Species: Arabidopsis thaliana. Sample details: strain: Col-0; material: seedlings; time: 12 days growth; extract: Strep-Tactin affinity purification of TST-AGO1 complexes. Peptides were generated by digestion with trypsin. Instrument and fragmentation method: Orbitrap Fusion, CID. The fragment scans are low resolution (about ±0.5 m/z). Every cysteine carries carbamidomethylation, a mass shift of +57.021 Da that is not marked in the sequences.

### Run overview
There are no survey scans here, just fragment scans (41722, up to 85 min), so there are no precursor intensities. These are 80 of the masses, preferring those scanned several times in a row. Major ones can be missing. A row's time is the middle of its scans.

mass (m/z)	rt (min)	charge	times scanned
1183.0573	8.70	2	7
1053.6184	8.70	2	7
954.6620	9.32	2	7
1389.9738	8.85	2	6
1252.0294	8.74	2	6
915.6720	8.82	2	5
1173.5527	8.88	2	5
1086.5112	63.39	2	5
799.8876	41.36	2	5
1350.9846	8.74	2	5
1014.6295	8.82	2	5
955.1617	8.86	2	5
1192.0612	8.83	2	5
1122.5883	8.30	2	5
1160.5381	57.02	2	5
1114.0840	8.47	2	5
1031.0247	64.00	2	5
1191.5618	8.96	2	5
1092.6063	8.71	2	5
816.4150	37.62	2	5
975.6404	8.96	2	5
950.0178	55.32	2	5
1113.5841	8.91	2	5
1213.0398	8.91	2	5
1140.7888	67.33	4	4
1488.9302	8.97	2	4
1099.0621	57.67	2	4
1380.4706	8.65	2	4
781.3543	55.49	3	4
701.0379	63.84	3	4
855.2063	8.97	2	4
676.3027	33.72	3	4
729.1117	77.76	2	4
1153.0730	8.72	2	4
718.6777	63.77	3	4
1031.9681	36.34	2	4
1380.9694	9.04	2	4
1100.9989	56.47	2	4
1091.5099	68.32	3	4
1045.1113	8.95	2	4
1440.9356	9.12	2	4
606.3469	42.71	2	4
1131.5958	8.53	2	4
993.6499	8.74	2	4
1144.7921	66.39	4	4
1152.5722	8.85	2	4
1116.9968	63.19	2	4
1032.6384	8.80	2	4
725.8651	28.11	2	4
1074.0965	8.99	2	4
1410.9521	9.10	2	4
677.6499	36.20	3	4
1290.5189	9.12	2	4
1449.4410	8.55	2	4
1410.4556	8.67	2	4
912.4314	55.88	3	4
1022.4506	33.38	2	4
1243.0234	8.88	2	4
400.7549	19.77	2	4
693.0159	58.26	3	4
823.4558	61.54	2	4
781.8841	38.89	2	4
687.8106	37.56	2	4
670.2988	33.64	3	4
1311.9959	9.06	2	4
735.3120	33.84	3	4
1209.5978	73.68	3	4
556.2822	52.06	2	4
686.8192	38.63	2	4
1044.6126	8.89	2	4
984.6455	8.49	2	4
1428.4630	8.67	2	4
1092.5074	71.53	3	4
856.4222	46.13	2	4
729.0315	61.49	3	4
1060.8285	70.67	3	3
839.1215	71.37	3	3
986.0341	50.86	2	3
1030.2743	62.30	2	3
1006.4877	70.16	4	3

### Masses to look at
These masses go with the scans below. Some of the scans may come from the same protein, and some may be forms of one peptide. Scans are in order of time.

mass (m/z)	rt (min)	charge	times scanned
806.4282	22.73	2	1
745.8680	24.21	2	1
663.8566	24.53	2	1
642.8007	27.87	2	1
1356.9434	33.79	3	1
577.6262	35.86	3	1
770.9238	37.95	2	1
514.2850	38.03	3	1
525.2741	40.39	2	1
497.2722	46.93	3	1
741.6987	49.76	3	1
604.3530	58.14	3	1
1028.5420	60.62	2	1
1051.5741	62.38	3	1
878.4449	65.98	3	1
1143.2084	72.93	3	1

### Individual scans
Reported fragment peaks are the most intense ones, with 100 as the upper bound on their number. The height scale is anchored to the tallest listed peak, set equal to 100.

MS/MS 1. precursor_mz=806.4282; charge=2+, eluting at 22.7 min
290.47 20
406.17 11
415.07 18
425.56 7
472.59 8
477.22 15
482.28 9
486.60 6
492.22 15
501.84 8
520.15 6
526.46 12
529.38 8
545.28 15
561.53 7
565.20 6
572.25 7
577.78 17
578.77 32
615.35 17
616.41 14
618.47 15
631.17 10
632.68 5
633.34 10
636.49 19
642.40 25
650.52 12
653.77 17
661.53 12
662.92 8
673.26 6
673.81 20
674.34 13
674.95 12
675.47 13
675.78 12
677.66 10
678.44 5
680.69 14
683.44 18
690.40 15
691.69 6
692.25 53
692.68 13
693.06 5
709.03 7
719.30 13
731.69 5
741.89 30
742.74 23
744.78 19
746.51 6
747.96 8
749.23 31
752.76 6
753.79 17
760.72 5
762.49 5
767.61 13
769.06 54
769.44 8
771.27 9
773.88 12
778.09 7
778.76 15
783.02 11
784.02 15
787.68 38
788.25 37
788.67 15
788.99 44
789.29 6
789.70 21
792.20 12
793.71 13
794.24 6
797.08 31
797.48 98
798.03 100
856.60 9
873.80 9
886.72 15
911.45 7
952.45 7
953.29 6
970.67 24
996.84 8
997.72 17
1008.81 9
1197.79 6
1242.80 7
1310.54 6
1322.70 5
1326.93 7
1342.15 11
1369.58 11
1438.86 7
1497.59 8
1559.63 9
Annotated peaks: 529.38 = y(4) | 673.26 = y(6) +GS | 873.80 = y(8) +SL | 970.67 = y(9) +P | 1197.79 = y(11) +VQ | 1326.93 = y(12) +E | 741.89 = y(13) 2+ +R | 415.07 = b(3) +ERE | 642.40 = b(5) +VQ | 769.44 = y(7)-NH3 | 856.60 = y(8)-NH3 | 1322.70 = b(12)-H2O | 797.48 = precursor-H2O 2+
Best match: EREVQPSLGSEKPR
P(correct): 98%

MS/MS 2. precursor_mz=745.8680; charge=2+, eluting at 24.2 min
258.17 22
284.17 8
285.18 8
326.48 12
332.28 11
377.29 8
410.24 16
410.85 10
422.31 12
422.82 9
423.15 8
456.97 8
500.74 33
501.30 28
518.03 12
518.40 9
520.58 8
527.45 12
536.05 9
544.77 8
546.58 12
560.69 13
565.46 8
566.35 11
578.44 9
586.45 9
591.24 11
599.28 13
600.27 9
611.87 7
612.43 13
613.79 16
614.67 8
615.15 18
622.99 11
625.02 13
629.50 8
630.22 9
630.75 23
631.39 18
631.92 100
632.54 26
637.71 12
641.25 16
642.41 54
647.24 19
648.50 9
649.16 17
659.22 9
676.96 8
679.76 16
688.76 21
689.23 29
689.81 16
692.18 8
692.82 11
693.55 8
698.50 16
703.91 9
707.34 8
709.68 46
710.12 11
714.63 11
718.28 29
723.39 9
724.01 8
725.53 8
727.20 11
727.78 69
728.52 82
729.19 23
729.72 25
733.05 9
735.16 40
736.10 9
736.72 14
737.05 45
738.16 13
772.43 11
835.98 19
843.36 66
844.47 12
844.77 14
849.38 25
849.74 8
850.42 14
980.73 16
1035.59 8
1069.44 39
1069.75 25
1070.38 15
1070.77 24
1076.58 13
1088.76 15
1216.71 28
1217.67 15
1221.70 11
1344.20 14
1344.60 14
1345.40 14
Annotated peaks: 422.31 = y(3) +FQK | 648.50 = y(5) +PE | 849.38 = y(7) +SN | 1035.59 = y(9) +AD | 518.40 = y(9) 2+ | 1221.70 = y(11) +GE | 527.45 = b(5) | 642.41 = b(6) +D | 843.36 = b(8) +SN | 1069.44 = b(10) +PE | 1216.71 = b(11) +F | 1344.60 = b(12) +Q | 258.17 = y(2)-NH3 | 737.05 = precursor-H2O 2+ | 844.47 = b(8) isotope | 1217.67 = b(11) isotope | 1345.40 = b(12) isotope
Best match: IRGEADSNPEFQK
P(correct): 99%

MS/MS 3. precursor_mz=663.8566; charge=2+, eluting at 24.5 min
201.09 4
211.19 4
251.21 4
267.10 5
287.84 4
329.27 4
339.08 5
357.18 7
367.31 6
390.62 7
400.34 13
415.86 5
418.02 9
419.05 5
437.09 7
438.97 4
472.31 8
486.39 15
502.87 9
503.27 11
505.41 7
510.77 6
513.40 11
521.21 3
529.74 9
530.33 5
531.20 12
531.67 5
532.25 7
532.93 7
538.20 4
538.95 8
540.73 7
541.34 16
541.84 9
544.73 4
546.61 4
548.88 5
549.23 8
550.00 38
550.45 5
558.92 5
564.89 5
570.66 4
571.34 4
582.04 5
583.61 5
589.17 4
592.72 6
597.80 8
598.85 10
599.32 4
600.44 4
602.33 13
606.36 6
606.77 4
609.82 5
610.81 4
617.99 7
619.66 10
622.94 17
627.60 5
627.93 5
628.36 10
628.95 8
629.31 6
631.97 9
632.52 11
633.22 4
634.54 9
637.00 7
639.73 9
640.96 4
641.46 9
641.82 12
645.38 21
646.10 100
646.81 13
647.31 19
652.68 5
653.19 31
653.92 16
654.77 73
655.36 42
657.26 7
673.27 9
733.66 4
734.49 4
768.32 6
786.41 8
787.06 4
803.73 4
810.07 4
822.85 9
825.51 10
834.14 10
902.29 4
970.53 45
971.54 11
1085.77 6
Against scan 1, the neutral mass is about 285.14 Da lighter. Recurring here: that scan's y(6) and y(9). Moved by the same mass: scan 1's b(5) to 357.18 (b(3) here).
Annotated peaks: 400.34 = y(3) +KPR | 673.27 = y(6) +GSE | 786.41 = y(7) +L | 970.53 = y(9) +PS | 550.00 = y(10) 2+ +Q | 357.18 = b(3) +EVQ | 541.34 = b(5) +PS | 211.19 = b(2)-H2O | 201.09 = a(2) | 329.27 = a(3) | 513.40 = a(5) | 654.77 = precursor-H2O 2+ | 971.54 = y(9) isotope
Best match: EVQPSLGSEKPR
P(correct): 99%

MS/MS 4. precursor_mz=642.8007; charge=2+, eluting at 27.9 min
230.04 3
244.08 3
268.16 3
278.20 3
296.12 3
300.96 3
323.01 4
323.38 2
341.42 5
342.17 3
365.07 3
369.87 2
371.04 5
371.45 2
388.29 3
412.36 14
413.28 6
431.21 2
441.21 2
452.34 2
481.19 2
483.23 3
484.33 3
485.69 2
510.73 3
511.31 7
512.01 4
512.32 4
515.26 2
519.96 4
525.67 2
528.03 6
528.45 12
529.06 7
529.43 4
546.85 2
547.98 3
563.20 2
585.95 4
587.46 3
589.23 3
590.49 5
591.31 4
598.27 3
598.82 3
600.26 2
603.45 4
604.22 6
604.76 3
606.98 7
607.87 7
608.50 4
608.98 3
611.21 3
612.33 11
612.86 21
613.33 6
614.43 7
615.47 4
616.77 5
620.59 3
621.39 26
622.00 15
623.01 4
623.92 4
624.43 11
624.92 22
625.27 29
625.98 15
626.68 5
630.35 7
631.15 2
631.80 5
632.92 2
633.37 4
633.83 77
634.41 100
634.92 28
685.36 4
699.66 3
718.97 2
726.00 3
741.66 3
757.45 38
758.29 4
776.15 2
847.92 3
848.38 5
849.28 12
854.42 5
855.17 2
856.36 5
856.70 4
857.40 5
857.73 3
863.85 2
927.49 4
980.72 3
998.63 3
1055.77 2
Annotated peaks: 278.20 = y(2) +MK | 441.21 = y(3) +Y | 757.45 = y(6) +DNS | 927.49 = y(8) +AV | 624.43 = y(5)-H2O | 412.36 = b(4)-NH3 | 528.45 = b(5) or y(4) | 625.27 = b(6)-H2O or y(5)-NH3 | 633.83 = precursor-H2O 2+ | 758.29 = y(6) isotope
Best match: QTQAVDNSYMK
P(correct): 98%

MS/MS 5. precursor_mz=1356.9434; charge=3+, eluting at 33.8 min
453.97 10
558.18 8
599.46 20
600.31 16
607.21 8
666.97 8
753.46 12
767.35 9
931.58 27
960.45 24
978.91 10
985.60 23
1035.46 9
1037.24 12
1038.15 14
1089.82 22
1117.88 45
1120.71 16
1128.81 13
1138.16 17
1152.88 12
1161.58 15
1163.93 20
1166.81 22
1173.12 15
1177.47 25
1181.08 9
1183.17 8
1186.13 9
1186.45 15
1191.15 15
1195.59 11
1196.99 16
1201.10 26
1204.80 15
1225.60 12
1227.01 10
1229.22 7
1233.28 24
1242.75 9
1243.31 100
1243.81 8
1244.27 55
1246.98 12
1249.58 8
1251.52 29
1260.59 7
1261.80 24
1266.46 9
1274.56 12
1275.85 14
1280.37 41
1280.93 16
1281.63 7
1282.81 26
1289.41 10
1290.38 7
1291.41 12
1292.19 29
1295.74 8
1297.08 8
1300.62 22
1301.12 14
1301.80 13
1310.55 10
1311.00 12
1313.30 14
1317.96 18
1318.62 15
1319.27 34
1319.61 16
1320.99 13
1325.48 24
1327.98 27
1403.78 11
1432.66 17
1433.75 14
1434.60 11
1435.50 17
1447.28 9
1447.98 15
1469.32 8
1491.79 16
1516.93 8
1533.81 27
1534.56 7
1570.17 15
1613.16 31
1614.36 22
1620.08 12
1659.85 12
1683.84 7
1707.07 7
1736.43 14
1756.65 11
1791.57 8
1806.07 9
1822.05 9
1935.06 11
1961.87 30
Annotated peaks: 599.46 = y(5) | 1432.66 = y(13) | 1447.28 = y(27) 2+ | 1570.17 = y(30) 2+ +ASS | 1613.16 = y(31) 2+ +S | 1300.62 = y(37) 3+ | 931.58 = b(9) | 1191.15 = b(24) 2+ | 1319.27 = b(26) 2+ +QQ | 1961.87 = b(38) 2+ | 985.60 = b(10)-NH3 | 1117.88 = b(23)-H2O 2+ | 1403.78 = y(26) 2+ or b(15)-H2O | 1433.75 = y(13) isotope
Best match: LGKEESAESASSSGTGTTEGEKQQ(+0.98)QQSGSTEEQDTFFGK
P(correct): 30%
Other contenders: LGKEESAESASSSGTGTTEGEKQ(+0.98)QQQSGSTEEQDTFFGK, probability 25%; LGKEESAESASSSGTGTTEGEKQQQQ(+0.98)SGSTEEQDTFFGK, probability 15%; LGKEESAESASSSGTGTTEGEKQQQ(+0.98)QSGSTEEQDTFFGK, probability 10%

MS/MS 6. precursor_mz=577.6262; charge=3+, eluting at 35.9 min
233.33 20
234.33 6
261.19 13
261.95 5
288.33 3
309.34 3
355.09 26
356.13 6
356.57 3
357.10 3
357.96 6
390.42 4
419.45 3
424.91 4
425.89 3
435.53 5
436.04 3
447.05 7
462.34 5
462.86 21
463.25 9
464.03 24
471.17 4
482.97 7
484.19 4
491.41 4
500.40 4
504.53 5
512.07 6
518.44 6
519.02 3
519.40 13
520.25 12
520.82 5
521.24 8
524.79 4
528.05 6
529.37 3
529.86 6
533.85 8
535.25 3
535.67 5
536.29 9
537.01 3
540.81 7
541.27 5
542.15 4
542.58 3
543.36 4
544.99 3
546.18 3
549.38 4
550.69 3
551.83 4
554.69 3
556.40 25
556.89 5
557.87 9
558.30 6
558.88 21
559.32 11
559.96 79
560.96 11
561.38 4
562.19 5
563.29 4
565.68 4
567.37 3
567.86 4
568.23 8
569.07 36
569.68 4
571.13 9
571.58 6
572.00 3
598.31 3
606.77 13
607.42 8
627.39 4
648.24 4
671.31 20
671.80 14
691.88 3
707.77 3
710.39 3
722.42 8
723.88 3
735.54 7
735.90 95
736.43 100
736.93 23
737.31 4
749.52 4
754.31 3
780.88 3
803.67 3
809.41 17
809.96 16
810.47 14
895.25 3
Annotated peaks: 556.40 = y(10) 2+ | 606.77 = y(11) 2+ +T | 671.31 = y(12) 2+ +E | 735.90 = y(13) 2+ +E | 261.19 = b(2) +IF | 722.42 = b(13) 2+ | 233.33 = a(2) | 809.41 = y(6) or y(14) 2+
Best match: IFEETGSASTYKEIR
P(correct): 99%

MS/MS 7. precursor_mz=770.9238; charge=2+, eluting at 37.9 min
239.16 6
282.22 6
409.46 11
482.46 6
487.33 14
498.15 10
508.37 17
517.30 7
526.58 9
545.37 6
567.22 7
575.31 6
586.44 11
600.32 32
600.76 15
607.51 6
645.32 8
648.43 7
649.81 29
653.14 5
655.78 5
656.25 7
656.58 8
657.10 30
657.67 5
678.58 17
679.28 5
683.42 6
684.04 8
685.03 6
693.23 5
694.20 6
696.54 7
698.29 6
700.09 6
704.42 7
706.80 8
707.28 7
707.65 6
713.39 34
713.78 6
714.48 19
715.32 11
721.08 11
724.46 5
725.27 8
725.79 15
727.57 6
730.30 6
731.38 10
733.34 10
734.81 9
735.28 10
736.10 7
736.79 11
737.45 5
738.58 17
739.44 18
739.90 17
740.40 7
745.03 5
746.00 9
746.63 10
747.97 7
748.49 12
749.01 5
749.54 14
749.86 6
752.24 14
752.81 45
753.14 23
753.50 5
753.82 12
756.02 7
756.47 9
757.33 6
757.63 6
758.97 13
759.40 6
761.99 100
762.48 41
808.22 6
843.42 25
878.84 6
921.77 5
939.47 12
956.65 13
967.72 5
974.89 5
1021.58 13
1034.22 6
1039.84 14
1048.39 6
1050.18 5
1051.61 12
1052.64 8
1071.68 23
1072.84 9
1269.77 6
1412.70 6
Annotated peaks: 487.33 = y(4) | 586.44 = y(5) +V | 843.42 = y(7) +QE | 956.65 = y(8) +L | 1071.68 = y(9) +D | 600.32 = y(10) 2+ +K | 706.80 = y(12) 2+ +LV | 1269.77 = b(11) | 684.04 = b(12) 2+ +P | 761.99 = precursor-H2O 2+ | 1072.84 = y(9) isotope
Best match: ELVKDLQEVNTPR
P(correct): 99%

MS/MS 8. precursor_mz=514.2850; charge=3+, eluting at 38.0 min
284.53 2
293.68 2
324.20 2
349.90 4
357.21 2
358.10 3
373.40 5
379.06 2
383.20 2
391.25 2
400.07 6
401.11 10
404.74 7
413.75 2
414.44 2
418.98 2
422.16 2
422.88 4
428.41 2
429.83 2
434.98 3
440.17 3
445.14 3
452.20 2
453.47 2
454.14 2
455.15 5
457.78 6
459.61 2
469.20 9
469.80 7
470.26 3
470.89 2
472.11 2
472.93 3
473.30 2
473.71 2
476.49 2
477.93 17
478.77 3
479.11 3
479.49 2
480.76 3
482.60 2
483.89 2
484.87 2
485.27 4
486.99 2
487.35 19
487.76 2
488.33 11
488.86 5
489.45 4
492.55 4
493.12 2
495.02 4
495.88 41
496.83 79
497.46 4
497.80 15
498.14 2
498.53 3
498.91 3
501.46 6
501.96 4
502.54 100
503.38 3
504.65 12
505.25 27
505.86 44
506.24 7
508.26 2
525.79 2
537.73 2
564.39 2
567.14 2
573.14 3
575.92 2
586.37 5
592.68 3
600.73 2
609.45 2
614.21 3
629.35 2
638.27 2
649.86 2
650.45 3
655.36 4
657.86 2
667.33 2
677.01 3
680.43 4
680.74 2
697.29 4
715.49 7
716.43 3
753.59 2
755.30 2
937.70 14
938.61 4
Annotated peaks: 373.40 = y(3) +TPR | 487.35 = y(4) +N | 586.37 = y(5) +V | 715.49 = y(6) +E | 937.70 = b(8)-H2O | 469.20 = y(4)-H2O or b(8)-H2O 2+ | 716.43 = y(6) isotope | 938.61 = b(8)-H2O isotope
Best match: ELVKDLQEVNTPR
P(correct): 99%

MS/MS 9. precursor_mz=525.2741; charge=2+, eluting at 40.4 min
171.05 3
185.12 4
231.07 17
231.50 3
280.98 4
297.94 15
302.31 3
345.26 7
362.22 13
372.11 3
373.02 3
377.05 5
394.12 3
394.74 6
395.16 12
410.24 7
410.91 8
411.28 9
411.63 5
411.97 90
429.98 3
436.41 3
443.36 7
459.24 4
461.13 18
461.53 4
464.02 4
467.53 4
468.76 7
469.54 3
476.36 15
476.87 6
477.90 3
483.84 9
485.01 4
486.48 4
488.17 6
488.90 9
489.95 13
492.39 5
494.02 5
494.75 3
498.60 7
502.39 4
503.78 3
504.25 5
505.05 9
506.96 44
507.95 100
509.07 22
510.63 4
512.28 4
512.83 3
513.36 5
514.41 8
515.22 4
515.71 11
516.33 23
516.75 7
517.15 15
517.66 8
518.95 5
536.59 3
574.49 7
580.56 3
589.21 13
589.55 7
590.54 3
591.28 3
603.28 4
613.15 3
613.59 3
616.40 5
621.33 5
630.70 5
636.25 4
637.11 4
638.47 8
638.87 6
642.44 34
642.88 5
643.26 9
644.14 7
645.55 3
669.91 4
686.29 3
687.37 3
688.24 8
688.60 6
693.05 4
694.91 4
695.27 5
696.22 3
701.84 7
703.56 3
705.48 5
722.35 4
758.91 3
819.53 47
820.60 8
Annotated peaks: 345.26 = y(3) +PTK | 476.36 = y(4) +M | 589.21 = y(5) +I | 819.53 = y(7) +MV | 231.07 = b(2) +TE | 362.22 = b(3) +M | 461.13 = b(4) +V | 705.48 = b(6) +IM | 516.33 = precursor-H2O 2+ | 820.60 = y(7) isotope
Best match: TEMVIMPTK
P(correct): 98%

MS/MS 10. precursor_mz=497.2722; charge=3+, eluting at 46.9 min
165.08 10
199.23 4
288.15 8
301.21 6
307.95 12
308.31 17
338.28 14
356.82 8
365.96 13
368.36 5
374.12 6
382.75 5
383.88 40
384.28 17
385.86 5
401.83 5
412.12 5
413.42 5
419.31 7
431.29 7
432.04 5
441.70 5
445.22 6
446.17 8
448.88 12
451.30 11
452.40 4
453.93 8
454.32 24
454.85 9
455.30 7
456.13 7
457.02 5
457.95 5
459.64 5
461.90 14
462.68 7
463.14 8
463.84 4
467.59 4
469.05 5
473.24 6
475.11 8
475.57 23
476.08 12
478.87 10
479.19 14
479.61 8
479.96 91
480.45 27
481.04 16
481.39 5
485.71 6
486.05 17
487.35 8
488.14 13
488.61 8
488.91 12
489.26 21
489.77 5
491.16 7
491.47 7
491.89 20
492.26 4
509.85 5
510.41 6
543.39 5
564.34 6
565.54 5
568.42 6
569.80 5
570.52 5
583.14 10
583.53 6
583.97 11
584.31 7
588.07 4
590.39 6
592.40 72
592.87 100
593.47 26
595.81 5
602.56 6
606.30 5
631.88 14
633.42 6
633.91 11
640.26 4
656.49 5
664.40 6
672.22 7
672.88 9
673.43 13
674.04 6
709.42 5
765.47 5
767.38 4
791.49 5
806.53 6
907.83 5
Annotated peaks: 454.32 = y(8) 2+ | 583.53 = b(5) | 486.05 = b(9) 2+ | 592.87 = b(11) 2+ +VD | 583.97 = b(11)-H2O 2+
Best match: LRSLLCIGGVDMR
P(correct): 95%

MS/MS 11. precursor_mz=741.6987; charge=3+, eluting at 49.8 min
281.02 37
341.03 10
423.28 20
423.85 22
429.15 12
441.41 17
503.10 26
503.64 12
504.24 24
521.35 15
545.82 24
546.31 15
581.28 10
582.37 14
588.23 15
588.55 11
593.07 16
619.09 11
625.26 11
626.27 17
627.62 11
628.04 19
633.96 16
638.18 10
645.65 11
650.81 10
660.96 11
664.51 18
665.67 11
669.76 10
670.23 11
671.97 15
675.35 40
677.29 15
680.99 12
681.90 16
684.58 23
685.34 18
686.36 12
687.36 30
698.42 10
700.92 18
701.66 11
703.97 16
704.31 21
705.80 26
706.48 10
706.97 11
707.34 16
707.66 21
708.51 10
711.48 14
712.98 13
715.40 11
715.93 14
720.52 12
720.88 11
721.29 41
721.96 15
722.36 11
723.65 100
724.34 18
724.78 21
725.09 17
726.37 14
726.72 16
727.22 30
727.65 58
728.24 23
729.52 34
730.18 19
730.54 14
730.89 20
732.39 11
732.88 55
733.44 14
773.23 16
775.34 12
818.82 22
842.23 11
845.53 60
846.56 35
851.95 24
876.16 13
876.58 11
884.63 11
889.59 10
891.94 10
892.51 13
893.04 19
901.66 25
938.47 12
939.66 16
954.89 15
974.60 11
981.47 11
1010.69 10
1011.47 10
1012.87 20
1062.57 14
Annotated peaks: 521.35 = y(5) | 845.53 = y(8) +PNL | 974.60 = y(9) +E | 891.94 = y(17) 2+ | 588.23 = b(6) | 675.35 = b(7) +S | 732.39 = b(8) +G | 625.26 = b(13) 2+ | 851.95 = b(17) 2+ | 729.52 = b(15)-H2O 2+ | 423.28 = b(5)-H2O or y(8) 2+ | 846.56 = y(8) isotope
Best match: AQVAAFSGQSSQSEPNLGFAAR
P(correct): 90%

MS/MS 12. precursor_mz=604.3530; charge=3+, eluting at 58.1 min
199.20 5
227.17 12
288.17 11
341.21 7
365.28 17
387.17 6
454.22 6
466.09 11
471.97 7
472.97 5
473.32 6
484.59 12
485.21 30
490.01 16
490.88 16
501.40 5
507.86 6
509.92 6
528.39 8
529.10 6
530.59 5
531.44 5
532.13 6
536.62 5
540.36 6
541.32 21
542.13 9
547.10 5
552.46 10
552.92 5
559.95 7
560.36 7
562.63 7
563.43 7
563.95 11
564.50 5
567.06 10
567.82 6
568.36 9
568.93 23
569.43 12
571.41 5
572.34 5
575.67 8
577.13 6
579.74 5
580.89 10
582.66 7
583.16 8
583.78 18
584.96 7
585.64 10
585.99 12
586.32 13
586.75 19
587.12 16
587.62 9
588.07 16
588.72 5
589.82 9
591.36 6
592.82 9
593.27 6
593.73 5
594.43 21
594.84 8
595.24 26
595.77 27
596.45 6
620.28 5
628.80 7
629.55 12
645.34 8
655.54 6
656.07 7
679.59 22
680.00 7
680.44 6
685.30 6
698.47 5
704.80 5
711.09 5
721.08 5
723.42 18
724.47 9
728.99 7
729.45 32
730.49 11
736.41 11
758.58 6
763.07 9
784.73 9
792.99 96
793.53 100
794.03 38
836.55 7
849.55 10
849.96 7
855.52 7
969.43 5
Annotated peaks: 288.17 = y(2) +IR | 679.59 = y(11) 2+ | 736.41 = y(12) 2+ +L | 792.99 = y(13) 2+ +N | 849.55 = y(14) 2+ +I | 227.17 = b(2) +II | 341.21 = b(3) +N | 454.22 = b(4) +L | 568.36 = b(10)-H2O 2+ | 199.20 = a(2)
Best match: IINLTELELNRVDIR
P(correct): 99%

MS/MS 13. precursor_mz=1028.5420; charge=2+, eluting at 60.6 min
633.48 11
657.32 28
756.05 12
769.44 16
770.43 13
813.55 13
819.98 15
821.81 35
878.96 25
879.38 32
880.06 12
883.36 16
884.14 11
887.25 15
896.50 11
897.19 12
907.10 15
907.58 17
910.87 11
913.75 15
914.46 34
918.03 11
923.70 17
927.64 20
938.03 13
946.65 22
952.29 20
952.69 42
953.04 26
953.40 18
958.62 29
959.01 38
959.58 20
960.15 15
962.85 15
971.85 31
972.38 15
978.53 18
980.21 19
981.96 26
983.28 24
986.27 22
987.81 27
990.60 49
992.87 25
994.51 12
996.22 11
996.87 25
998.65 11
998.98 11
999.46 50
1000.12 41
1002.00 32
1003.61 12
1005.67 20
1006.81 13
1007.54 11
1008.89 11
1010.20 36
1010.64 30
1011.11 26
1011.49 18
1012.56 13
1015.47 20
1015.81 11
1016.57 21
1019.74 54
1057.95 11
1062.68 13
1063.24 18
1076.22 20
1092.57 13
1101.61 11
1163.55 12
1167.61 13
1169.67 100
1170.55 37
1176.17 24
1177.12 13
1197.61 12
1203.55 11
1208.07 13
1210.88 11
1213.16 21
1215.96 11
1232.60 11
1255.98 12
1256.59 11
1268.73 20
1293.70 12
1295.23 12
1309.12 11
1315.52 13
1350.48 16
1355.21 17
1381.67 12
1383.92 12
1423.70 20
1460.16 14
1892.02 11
Annotated peaks: 633.48 = y(6) | 999.46 = y(9) +HND | 1169.67 = y(11) +GI | 1268.73 = y(12) +V | 1381.67 = y(13) +L | 821.81 = y(15) 2+ +FL | 879.38 = y(16) 2+ +D | 907.58 = y(17) 2+ +G | 1423.70 = b(13) | 657.32 = b(6)-H2O | 1892.02 = b(18)-H2O | 1019.74 = precursor-H2O 2+ | 1170.55 = y(11) isotope
Best match: ELGDFLLVGIHNDQTVSAK
P(correct): 99%

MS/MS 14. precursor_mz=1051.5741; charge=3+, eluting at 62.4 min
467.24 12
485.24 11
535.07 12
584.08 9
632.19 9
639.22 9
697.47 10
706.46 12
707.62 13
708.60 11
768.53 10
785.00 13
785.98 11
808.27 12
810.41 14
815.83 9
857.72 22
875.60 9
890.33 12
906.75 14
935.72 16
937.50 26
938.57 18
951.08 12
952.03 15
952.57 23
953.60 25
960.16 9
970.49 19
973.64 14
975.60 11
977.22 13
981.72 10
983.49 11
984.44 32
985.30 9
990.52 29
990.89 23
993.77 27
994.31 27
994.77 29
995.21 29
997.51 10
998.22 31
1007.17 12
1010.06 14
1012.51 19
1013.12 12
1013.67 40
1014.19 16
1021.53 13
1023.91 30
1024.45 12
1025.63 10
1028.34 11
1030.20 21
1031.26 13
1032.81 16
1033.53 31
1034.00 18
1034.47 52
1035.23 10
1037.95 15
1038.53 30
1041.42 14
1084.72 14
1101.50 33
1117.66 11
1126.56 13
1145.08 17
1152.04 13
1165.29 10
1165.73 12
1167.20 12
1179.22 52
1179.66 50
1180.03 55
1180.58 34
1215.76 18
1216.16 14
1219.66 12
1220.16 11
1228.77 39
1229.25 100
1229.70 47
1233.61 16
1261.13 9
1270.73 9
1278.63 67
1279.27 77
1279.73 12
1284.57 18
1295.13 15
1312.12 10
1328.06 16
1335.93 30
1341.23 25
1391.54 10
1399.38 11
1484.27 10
Annotated peaks: 1101.50 = y(20) 2+ | 1179.22 = y(22) 2+ +GV | 1228.77 = y(23) 2+ +V | 1278.63 = y(24) 2+ +V | 485.24 = b(5) | 697.47 = b(7) +LV | 952.57 = b(10) +VGV | 467.24 = b(5)-H2O | 1033.53 = b(11)-H2O
Best match: ALGDQLVVGVVSDEEIIANKGPPVTPLHER
P(correct): 90%

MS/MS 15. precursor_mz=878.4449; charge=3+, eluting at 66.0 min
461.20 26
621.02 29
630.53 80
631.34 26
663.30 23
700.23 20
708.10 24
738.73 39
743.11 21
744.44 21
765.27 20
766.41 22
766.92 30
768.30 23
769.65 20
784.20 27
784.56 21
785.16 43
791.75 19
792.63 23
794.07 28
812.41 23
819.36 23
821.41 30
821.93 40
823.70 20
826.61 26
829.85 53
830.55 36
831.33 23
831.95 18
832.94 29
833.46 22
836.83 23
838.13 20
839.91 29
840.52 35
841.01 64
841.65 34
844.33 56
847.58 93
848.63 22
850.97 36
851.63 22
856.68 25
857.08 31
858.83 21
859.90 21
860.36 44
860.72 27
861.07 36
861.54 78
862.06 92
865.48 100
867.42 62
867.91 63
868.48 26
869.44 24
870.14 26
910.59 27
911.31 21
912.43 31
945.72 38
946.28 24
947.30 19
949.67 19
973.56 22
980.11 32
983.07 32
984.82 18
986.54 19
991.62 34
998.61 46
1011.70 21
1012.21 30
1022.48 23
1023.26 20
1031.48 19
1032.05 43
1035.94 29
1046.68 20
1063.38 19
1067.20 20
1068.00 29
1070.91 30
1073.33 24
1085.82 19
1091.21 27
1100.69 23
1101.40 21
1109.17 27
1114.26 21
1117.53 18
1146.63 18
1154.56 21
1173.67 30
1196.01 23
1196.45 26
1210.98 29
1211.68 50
Annotated peaks: 862.06 = y(14) 2+ | 794.07 = b(14) 2+ | 844.33 = b(15) 2+ +T | 1173.67 = b(20) 2+ | 1022.48 = b(9)-H2O
Best match: VNFLNPEPEQESTTTMTRRNLR
P(correct): 90%

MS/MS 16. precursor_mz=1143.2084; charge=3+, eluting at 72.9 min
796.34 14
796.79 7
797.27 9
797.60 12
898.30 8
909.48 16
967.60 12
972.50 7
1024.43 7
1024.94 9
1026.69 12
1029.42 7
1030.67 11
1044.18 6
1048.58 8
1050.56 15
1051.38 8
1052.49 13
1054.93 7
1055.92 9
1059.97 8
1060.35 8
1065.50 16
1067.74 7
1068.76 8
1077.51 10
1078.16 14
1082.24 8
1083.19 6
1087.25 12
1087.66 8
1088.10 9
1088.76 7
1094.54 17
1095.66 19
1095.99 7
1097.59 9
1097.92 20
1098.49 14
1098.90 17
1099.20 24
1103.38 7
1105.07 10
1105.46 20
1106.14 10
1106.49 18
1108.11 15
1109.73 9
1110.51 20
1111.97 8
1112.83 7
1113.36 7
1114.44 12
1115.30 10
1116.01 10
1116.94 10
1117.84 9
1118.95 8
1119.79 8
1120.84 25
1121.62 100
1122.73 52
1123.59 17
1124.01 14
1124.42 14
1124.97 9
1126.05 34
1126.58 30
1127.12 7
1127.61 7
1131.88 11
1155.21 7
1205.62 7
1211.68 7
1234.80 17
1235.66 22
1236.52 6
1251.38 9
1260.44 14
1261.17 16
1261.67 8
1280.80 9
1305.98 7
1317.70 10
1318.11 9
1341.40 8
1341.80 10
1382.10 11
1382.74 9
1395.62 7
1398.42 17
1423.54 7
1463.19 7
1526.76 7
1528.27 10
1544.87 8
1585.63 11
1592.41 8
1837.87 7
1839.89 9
Annotated peaks: 1121.62 = y(11) | 1234.80 = y(12) +L | 1526.76 = y(27) 2+ | 1837.87 = b(15) | 1097.92 = b(18) 2+ +PCV | 909.48 = y(9) or b(7) | 1260.44 = y(23) 2+ or b(21) 2+ | 1122.73 = y(11) isotope
Best match: LFDEYQIDYIIHGDDPCVLPDGTDAYALAK
P(correct): 90%

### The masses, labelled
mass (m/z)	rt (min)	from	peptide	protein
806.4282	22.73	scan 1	EREVQPSLGSEKPR	NERD
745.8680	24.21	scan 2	IRGEADSNPEFQK	TIM44-2
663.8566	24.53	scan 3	EVQPSLGSEKPR	NERD
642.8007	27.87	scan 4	QTQAVDNSYMK	NERD
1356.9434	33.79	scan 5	LGKEESAESASSSGTGTTEGEKQQ(+0.98)QQSGSTEEQDTFFGK (only a guess)	TIM44-2, if the peptide is right
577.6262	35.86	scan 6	IFEETGSASTYKEIR	TIM44-2
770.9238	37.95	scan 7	ELVKDLQEVNTPR	TPLATE
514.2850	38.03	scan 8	ELVKDLQEVNTPR	TPLATE
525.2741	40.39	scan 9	TEMVIMPTK	TIM44-2
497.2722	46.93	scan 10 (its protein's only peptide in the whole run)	LRSLLCIGGVDMR	RH43 (rests on one peptide)
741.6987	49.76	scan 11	AQVAAFSGQSSQSEPNLGFAAR	NERD
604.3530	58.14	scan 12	IINLTELELNRVDIR	TPLATE
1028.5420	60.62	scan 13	ELGDFLLVGIHNDQTVSAK	PECT1
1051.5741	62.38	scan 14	ALGDQLVVGVVSDEEIIANKGPPVTPLHER	PECT1
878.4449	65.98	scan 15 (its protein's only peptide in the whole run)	VNFLNPEPEQESTTTMTRRNLR	glucan endo-1,3-beta-D-glucosidase (A0A7G2FJM2) (rests on one peptide)
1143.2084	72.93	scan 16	LFDEYQIDYIIHGDDPCVLPDGTDAYALAK	PECT1

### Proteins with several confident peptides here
- Scans 1, 3, 4 and 11: 4 peptides of Zinc finger CCCH domain-containing protein 19 (NERD, Q9SIV5). These scans cover residues 1247-1260 and 1367-1399 of its 1773 residues.
- Scans 2, 6 and 9: 3 peptides of Mitochondrial import inner membrane translocase subunit TIM44-2 (TIM44-2, Q5XF06). These scans cover residues 55-67, 232-240 and 304-318 of its 469 residues. Scan 5 may belong here too.
- Scans 7, 8 and 12: 2 peptides of Protein TPLATE (TPLATE, F4J8D3). These scans cover residues 570-582 and 800-814 of its 1176 residues.
- Scans 13, 14 and 16: 3 peptides of Ethanolamine-phosphate cytidylyltransferase (PECT1, Q9ZVI9). These scans cover residues 79-108, 137-166 and 279-297 of its 421 residues.